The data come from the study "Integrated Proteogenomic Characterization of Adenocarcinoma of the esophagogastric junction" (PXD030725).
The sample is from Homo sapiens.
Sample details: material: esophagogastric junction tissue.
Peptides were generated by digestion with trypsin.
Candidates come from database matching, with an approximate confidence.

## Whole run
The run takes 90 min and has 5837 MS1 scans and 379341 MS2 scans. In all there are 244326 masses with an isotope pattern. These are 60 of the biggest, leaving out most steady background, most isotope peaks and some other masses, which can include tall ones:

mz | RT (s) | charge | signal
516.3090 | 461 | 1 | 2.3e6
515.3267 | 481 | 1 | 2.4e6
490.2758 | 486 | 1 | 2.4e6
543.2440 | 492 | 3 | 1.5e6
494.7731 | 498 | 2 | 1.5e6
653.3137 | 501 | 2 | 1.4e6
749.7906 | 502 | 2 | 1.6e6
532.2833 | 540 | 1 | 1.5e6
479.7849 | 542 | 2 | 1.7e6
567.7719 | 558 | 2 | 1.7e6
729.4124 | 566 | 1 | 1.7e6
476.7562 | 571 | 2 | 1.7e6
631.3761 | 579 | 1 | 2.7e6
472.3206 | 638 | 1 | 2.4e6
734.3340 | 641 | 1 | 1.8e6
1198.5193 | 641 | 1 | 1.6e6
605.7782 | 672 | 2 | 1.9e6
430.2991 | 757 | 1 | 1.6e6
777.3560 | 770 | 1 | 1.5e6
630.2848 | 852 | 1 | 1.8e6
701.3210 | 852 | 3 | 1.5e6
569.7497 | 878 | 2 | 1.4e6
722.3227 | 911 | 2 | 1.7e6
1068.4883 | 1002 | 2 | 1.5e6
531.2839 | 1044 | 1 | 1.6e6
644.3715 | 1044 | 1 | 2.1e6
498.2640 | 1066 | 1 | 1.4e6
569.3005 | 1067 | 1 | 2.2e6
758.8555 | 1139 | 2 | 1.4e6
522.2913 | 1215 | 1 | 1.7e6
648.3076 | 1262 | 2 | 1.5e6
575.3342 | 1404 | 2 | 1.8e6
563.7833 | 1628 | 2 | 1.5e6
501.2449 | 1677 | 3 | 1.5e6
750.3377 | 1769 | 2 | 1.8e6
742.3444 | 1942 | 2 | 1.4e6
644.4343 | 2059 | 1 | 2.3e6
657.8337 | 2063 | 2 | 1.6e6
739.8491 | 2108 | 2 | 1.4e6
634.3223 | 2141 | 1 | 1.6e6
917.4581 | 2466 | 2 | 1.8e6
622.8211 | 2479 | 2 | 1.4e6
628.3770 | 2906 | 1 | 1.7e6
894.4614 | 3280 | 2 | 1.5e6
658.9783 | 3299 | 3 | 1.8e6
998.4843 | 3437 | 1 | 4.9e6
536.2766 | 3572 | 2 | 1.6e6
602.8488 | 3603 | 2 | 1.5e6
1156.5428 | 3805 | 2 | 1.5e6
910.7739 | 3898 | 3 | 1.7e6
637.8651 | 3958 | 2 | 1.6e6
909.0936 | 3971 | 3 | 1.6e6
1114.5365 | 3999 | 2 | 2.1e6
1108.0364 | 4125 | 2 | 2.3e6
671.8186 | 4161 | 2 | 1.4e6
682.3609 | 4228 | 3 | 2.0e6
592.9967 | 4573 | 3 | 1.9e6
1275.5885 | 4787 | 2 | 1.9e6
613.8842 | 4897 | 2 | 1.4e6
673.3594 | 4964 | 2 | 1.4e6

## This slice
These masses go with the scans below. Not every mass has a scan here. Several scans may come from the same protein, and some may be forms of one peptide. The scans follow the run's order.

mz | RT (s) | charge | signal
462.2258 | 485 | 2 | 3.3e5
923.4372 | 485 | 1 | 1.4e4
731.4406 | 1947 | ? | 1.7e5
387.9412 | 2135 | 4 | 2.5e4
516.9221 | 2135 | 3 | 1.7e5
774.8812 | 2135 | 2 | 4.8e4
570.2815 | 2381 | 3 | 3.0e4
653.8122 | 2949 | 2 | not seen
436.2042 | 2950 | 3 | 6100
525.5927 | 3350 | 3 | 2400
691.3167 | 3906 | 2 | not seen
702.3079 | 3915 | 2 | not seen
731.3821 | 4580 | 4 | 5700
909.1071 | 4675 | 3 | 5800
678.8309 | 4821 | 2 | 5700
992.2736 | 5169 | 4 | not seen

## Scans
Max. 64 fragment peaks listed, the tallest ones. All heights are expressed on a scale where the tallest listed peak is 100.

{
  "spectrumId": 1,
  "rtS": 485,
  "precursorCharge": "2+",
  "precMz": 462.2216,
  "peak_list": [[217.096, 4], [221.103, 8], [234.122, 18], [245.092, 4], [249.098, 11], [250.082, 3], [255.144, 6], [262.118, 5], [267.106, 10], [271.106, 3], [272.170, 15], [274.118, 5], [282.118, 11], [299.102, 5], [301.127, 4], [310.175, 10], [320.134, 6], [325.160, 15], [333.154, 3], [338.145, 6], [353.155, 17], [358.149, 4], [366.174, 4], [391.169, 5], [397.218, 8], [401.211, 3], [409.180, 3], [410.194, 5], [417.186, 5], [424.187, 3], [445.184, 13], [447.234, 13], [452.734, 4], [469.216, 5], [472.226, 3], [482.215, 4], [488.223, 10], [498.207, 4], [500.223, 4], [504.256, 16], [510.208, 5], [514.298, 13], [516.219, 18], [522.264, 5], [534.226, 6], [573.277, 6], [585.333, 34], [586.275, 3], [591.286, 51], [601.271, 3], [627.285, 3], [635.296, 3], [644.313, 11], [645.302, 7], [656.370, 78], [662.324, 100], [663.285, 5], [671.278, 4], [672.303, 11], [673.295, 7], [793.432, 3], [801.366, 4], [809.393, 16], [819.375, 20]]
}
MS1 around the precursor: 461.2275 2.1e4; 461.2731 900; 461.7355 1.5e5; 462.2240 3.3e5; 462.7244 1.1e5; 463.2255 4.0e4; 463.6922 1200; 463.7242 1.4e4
Assignments:
a2	234.122
b2-NH3	245.092
b2	262.118
int. SGH	282.118
y2	310.175
b3	333.154
int. ASGH	353.155
int. GHY	358.149
int. SGHY	445.184
y3	447.234
y4	504.256
y5-H2O	573.277
y5	591.286
y6-H2O	644.313
y6-NH3	645.302
y6	662.324
y7	809.393
Possible peptides:
1. NFASGHYK - very high, 99%
Protein: Annexin A10 (ANXA10, Q9UJ72)
Apparently also in the isolation window: EHAALEPR [z=2] - b2 267.106, y2 272.170, b3 338.145, y3 401.211, b4 409.180, y4 514.298, b5 522.264, y5 585.333, y6 656.370, y7 793.432

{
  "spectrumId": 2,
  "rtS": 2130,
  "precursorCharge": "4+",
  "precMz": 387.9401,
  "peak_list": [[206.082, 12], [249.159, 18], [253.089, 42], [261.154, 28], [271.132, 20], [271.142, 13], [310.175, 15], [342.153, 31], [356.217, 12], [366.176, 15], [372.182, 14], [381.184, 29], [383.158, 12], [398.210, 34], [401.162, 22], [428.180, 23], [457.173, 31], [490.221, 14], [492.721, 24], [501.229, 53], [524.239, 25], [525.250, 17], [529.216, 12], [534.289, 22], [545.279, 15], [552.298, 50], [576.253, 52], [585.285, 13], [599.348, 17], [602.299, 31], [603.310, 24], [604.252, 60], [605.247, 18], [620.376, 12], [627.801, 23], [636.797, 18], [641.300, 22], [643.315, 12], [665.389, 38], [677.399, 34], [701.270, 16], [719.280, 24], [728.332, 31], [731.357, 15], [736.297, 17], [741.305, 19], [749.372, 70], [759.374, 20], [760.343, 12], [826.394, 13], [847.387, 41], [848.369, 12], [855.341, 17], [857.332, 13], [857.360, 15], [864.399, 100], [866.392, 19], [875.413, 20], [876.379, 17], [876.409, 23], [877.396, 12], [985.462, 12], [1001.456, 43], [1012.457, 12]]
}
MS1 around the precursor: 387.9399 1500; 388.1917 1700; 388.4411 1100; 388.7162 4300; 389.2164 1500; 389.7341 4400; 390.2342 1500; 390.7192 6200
Assignments:
a2	249.159
y2	261.154
int. GFH	342.153
int. IHD	366.176
y9^3	372.182
y3-NH3	381.184
y3	398.210
y8-NH3^2	492.721
y8^2	501.229
y4	545.279
y5	602.299
y11-H2O^2	627.801
y11^2	636.797
y6	749.372
y7	864.399
y8	1001.456
Possible peptides:
1. LYSAIHDFGFHNK - very high, 99%
Protein: Annexin A10 (ANXA10, Q9UJ72)

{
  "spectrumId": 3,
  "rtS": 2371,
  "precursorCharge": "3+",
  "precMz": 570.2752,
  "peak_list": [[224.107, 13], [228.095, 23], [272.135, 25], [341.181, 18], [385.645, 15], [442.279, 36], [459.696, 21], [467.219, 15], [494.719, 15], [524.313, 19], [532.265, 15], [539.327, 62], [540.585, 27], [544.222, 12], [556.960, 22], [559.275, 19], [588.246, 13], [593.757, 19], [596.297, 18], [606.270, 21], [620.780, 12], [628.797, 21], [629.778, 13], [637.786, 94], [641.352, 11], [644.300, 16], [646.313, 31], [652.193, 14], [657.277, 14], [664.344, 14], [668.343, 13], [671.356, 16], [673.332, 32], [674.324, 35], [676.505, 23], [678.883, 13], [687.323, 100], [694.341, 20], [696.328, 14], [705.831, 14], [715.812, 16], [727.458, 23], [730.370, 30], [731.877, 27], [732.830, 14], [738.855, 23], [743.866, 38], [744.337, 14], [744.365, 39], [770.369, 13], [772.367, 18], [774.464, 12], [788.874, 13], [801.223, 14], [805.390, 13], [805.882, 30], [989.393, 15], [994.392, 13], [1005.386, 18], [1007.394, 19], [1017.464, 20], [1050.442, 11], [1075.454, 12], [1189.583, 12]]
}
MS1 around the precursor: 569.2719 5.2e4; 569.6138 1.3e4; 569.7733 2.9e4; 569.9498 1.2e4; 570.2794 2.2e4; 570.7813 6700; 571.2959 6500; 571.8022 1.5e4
Assignments:
b11-H2O^2	628.797
b11^2	637.786
b12^2	687.323
y12^2	705.831
b13^2	743.866
b13^2 M+1	744.365
b14^2	772.367
y14^2	805.390
b9	1017.464
Possible peptides:
1. VAQSIEDHHQEVIGF - very high, 99%
Protein: Constitutive coactivator of PPAR-gamma-like protein 1 (FAM120A, Q9NZB2)

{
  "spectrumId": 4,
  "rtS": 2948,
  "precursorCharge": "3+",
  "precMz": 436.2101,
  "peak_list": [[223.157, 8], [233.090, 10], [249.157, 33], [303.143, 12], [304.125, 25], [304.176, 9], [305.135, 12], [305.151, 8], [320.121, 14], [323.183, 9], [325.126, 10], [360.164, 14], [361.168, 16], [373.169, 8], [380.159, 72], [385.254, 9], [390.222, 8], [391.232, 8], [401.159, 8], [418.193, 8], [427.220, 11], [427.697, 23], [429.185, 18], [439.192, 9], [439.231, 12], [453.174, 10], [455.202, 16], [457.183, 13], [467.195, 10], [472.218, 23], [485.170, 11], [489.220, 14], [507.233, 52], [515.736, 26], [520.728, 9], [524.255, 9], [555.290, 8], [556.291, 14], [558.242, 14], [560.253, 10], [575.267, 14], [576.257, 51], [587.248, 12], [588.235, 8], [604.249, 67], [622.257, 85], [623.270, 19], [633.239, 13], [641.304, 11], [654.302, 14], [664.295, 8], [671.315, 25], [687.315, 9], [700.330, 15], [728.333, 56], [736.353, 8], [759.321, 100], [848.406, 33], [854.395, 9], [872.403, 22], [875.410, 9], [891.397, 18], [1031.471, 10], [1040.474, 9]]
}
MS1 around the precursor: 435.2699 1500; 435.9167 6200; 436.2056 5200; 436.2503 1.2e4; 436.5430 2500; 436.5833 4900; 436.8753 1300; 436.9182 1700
Relative to scan 2, this peptide measures about 242.12 Da lighter. Shifted by that mass, divided by the ion's charge: scan 2's y8 to 759.321 (y6 here), y8^2 to 380.159 (y6^2 here), y11^2 to 515.736 (y9^2 here).
Assignments:
a2	249.157
y2	303.143
int. DFG	320.121
y3	360.164
y6^2	380.159
y7-H2O^2	427.697
int. HDFG	457.183
y8^2	472.218
y4-H2O	489.220
y4	507.233
y9^2	515.736
y5-H2O	604.249
y5	622.257
y6	759.321
y7-H2O	854.395
y7	872.403
Possible peptides:
1. LYSAIHDFGFH - very high, 99%
Protein: Annexin A10 (ANXA10, Q9UJ72)

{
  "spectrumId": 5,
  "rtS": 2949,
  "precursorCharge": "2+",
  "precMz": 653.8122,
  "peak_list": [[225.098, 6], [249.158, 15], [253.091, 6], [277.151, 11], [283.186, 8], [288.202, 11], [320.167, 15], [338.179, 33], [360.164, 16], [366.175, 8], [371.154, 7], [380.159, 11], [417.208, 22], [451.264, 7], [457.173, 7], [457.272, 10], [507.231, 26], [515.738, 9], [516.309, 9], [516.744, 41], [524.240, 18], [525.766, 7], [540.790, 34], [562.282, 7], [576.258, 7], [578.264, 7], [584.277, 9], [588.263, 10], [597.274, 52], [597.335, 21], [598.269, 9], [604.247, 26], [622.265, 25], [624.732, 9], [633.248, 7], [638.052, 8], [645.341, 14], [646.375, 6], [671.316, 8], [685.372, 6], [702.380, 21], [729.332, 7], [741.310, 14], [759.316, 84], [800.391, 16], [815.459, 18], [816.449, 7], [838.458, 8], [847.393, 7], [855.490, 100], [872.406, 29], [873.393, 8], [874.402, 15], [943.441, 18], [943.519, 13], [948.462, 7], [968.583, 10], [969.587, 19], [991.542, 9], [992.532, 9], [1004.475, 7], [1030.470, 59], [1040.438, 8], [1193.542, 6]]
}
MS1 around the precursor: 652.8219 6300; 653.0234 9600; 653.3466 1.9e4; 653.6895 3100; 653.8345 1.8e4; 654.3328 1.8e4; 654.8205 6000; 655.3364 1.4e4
The same neutral mass as scan 4, in a different charge state and at about the same time. Recurring here: scan 4's y3, y4, y5, y6, y6^2, y7 and y9^2.
Assignments:
int. HD-CO	225.098
a2	249.158
int. HD	253.091
b2	277.151
y3	360.164
int. IHD	366.175
y6-H2O^2	371.154
y6^2	380.159
b4-H2O	417.208
y4	507.231
y9^2	515.738
y10-H2O^2	588.263
y10^2	597.274
y5-H2O	604.247
y5	622.265
b6	685.372
y6-H2O	741.310
y6	759.316
b7	800.391
y7	872.406
y8	943.441
b9	1004.475
y9	1030.470
y10	1193.542
Possible peptides:
1. LYSAIHDFGFH - very high, 99%
Protein: Annexin A10 (ANXA10, Q9UJ72)

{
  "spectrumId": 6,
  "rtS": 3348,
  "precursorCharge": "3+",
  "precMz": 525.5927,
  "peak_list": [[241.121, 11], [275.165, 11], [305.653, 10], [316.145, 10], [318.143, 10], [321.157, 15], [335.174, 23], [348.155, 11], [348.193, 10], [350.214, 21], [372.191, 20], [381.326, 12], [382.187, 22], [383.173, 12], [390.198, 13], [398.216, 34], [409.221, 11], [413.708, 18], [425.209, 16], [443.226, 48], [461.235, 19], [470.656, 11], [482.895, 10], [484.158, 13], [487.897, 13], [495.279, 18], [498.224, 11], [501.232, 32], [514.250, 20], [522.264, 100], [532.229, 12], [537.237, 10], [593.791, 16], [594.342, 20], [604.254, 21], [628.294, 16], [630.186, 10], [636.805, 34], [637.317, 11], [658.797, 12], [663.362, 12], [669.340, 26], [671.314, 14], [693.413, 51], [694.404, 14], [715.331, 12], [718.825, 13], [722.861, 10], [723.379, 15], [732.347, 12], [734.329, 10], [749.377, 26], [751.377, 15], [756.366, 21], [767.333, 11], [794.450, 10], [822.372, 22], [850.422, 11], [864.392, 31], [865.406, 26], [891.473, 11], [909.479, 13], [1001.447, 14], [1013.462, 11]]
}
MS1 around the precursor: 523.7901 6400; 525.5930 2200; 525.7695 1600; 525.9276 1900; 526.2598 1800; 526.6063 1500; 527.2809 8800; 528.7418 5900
Relative to scan 2, the neutral mass is about 26.02 Da heavier. Recurring here: that scan's y3, y6, y7, y8, y8^2 and y11^2.
Assignments:
b3-H2O	372.191
b3	390.198
y3	398.216
b7^2	413.708
b4-H2O	443.226
b4	461.235
y8^2	501.232
y11-NH3^2	628.294
y11^2	636.805
y6-NH3	732.347
y6	749.377
y7	864.392
y8	1001.447
Possible peptides:
1. (+26.02)-LYSAIHDFGFHNK - high, 90%
Protein: Annexin A10 (ANXA10, Q9UJ72)

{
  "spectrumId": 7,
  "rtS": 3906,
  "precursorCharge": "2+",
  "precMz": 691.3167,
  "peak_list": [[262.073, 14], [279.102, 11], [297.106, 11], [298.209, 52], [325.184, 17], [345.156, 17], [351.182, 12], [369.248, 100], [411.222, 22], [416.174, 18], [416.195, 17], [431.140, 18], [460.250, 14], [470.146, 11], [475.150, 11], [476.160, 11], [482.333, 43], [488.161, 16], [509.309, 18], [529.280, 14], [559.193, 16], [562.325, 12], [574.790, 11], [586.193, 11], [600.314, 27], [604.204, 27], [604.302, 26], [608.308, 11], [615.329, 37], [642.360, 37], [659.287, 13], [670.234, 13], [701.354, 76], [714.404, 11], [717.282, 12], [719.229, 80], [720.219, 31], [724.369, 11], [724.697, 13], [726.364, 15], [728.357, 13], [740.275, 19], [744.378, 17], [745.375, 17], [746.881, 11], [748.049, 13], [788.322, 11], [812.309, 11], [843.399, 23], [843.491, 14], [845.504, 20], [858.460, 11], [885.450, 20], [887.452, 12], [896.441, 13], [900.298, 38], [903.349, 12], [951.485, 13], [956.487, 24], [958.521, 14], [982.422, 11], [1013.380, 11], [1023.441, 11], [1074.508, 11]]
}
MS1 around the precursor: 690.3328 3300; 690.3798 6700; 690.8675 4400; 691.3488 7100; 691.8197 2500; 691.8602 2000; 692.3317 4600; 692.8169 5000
Assignments:
y2-H2O	279.102
y2	297.106
b3	298.209
int. AIC(+57.02)	345.156
b4	369.248
int. AIC(+57.02)A	416.195
int. DAED	431.140
b5	482.333
b6	642.360
y7	740.275
b9	885.450
y8	900.298
b10	956.487
y9	1013.380
Possible peptides:
1. ALLAIC(+57.02)AGDAEDY - very high, 99%
Protein: Annexin A10 (ANXA10, Q9UJ72)

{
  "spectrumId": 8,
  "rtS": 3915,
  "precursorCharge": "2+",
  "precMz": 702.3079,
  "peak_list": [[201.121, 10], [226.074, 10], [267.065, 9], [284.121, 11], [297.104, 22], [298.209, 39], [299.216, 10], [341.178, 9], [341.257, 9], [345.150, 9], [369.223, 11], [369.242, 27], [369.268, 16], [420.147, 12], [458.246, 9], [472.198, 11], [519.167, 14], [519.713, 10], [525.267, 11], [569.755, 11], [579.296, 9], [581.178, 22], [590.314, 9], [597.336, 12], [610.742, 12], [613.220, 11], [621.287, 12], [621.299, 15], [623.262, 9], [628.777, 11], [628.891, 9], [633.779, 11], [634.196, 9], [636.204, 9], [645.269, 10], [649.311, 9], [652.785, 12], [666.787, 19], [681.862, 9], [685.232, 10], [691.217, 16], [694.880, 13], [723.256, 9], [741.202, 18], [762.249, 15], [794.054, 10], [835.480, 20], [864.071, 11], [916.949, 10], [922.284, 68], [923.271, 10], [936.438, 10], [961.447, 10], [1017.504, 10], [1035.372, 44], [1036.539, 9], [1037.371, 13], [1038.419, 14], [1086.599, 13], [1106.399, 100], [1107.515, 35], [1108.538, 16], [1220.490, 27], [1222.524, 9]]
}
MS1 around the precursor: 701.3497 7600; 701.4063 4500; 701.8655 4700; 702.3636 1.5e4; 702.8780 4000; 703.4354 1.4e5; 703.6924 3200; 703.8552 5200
Against scan 7, this peptide measures about 21.98 Da heavier. Recurring here: scan 7's b3, b4 and y2. Moved by the same mass: scan 7's y7 to 762.249, y8 to 922.284, y9 to 1035.372.
Assignments:
y2	297.104
b3	298.209
b4	369.242
y4	519.167
y5	634.196
y6	691.217
y7	762.249
y8	922.284
y9	1035.372
y10	1106.399
b11	1107.515
b12	1222.524
Possible peptides:
1. ALLAIC(+57.02)AGDAEDY + a sodium ion in place of a proton (+21.982 Da) (site open) - high, 90%
Protein: Annexin A10 (ANXA10, Q9UJ72)

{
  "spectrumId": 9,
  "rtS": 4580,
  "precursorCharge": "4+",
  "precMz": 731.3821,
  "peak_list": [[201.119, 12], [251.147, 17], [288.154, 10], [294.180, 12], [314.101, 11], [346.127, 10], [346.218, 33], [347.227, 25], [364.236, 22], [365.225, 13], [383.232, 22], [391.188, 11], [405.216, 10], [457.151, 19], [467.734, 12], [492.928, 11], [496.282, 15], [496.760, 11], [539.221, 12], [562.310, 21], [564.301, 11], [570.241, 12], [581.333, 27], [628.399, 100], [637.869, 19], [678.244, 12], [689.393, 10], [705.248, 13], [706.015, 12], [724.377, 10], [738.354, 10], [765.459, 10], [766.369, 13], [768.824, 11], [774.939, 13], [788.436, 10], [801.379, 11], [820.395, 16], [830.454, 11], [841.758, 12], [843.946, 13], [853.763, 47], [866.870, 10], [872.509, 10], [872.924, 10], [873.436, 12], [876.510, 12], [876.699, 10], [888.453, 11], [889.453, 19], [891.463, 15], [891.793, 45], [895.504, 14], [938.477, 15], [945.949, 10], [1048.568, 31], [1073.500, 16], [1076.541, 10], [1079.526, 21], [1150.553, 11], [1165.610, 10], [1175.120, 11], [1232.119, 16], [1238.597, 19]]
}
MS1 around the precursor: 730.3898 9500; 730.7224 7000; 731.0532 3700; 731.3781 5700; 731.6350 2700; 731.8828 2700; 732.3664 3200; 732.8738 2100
Assignments:
y4-NH3^2	201.119
b2	251.147
b3-H2O	346.218
y3	347.227
b3	364.236
y7^2	383.232
int. PDED	457.151
y9^2	496.282
y15^3	562.310
int. PDEDL	570.241
y11^2	581.333
y6	628.399
y12^2	637.869
y7	765.459
b7	820.395
y23^3	853.763
y8-H2O	876.510
b24^3	888.453
y24^3	891.463
y24^3 M+1	891.793
y10	1048.568
b10-H2O	1073.500
b19^2	1079.526
y21-NH3^2	1165.610
b11	1238.597
Possible peptides:
1. HILPDEDLASFHWSLLGPEHPLASLK - high, 90%
Protein: Constitutive coactivator of PPAR-gamma-like protein 1 (FAM120A, Q9NZB2)

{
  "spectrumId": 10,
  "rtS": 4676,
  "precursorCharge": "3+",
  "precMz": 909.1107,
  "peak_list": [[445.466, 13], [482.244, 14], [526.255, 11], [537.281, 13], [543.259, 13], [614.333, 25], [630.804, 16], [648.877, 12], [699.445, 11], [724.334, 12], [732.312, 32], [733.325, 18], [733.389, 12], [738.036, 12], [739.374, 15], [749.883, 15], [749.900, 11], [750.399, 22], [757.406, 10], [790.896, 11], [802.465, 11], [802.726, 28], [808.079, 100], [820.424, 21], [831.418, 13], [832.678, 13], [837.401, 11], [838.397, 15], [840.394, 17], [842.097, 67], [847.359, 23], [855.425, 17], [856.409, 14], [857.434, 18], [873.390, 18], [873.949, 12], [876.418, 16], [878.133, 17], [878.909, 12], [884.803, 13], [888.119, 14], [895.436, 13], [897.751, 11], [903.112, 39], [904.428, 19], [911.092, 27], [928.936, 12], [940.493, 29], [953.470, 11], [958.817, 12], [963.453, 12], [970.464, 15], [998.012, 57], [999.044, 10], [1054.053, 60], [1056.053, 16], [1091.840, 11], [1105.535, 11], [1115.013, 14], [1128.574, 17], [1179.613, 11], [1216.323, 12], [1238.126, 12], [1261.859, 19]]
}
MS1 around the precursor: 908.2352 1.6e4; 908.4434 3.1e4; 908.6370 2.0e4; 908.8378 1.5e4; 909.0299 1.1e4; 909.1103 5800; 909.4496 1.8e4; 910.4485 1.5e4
Assignments:
b7	732.312
y12^2	749.883
y13-NH3^2	790.896
y21^3	808.079
y6	820.424
b16^2	838.397
p-H2O^3	903.112
y16^2	940.493
b18^2	953.470
y18^2	1054.053
Possible peptides:
1. SDTPAM(+15.99)LNPANVPTHLMVLC(+57.02)C(+57.02)VLR - high, 90%
Protein: Constitutive coactivator of PPAR-gamma-like protein 1 (FAM120A, Q9NZB2)

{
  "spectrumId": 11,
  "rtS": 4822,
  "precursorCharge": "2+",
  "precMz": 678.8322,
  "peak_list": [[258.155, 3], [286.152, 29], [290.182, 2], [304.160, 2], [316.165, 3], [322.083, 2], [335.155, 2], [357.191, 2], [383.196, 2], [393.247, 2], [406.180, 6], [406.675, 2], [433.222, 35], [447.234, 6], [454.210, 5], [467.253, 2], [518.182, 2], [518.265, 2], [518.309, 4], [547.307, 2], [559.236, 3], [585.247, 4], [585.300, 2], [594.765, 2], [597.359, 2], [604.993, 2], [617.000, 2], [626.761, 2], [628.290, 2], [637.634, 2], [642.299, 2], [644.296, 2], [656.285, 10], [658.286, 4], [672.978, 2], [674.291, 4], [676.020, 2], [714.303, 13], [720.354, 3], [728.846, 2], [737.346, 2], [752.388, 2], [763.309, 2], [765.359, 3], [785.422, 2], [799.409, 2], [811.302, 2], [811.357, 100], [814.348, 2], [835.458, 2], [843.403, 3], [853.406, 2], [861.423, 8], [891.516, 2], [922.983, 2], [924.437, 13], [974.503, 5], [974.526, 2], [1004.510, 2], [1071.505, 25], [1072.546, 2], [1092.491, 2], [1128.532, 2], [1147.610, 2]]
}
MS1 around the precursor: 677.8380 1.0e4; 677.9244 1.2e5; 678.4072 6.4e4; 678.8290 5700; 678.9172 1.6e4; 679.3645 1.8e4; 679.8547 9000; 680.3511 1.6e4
Assignments:
a2	258.155
b2	286.152
y7^2	406.180
b3	433.222
int. WFL	447.234
int. PPVC(+57.02)	454.210
y4	518.182
int. PVC(+57.02)MA	559.236
int. PPVC(+57.02)M	585.247
int. PPVC(+57.02)MA	656.285
y6	714.303
y7	811.357
y8	924.437
y9	1071.505
Possible peptides:
1. VWFLPPVC(+57.02)MAH - very high, 99%
Protein: Constitutive coactivator of PPAR-gamma-like protein 1 (FAM120A, Q9NZB2)

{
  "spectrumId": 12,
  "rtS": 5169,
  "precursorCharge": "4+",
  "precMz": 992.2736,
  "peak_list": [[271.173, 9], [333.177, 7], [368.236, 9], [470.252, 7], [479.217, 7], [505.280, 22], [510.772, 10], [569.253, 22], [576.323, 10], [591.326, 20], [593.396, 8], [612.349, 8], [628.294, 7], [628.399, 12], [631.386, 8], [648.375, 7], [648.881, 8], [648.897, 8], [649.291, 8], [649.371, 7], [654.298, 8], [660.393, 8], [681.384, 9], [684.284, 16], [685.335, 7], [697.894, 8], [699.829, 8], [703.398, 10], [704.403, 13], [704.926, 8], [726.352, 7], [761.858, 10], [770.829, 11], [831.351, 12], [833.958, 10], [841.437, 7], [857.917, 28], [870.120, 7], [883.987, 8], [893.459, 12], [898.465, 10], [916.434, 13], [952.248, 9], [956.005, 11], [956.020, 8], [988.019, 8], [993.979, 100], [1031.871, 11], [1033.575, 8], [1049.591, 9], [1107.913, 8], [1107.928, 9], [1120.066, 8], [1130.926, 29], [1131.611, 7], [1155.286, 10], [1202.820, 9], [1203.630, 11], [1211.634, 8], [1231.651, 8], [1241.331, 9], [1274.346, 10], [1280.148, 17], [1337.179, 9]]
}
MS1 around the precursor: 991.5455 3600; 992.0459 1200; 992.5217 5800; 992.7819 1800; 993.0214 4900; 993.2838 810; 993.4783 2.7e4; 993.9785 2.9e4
Assignments:
b4	505.280
b5	576.323
b11^2	591.326
y6	628.399
y13^2	681.384
b13^2	704.403
y15-H2O^2	833.958
p-NH3^4	988.019
y28^3	1031.871
y31^3	1130.926
y33^3	1203.630
y34^3	1241.331
y23^2	1280.148
Possible peptides:
1. FPIFAALLGNHILPDEDLASFHWSLLGPEHPLASLK - high, 90%
Protein: Constitutive coactivator of PPAR-gamma-like protein 1 (FAM120A, Q9NZB2)

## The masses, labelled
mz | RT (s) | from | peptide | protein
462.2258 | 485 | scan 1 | NFASGHYK | ANXA10
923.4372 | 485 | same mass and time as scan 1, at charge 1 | NFASGHYK | ANXA10
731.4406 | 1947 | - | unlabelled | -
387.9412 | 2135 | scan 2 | LYSAIHDFGFHNK | ANXA10
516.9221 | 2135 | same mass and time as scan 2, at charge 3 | LYSAIHDFGFHNK | ANXA10
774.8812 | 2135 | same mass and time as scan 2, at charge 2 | LYSAIHDFGFHNK | ANXA10
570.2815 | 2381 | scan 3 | VAQSIEDHHQEVIGF | FAM120A
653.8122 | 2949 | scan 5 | LYSAIHDFGFH | ANXA10
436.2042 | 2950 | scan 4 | LYSAIHDFGFH | ANXA10
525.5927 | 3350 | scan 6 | (+26.02)-LYSAIHDFGFHNK | ANXA10
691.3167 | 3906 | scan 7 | ALLAIC(+57.02)AGDAEDY | ANXA10
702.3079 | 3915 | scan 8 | ALLAIC(+57.02)AGDAEDY plus a sodium ion in place of a proton (+21.982 Da), site not determined | ANXA10
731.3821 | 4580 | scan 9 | HILPDEDLASFHWSLLGPEHPLASLK | FAM120A
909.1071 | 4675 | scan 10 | SDTPAM(+15.99)LNPANVPTHLMVLC(+57.02)C(+57.02)VLR | FAM120A
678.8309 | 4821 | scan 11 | VWFLPPVC(+57.02)MAH | FAM120A
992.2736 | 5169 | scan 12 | FPIFAALLGNHILPDEDLASFHWSLLGPEHPLASLK | FAM120A

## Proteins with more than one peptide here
- Scans 1, 2, 4, 5, 6, 7 and 8: 4 peptides of Annexin A10 (ANXA10, Q9UJ72). These scans cover residues 256-268, 303-310 and 312-324 of its 324 residues.
- Scans 3, 9, 10, 11 and 12: 5 peptides of Constitutive coactivator of PPAR-gamma-like protein 1 (FAM120A, Q9NZB2). These scans cover residues 136-146, 159-173, 233-268 and 697-720 of its 1118 residues.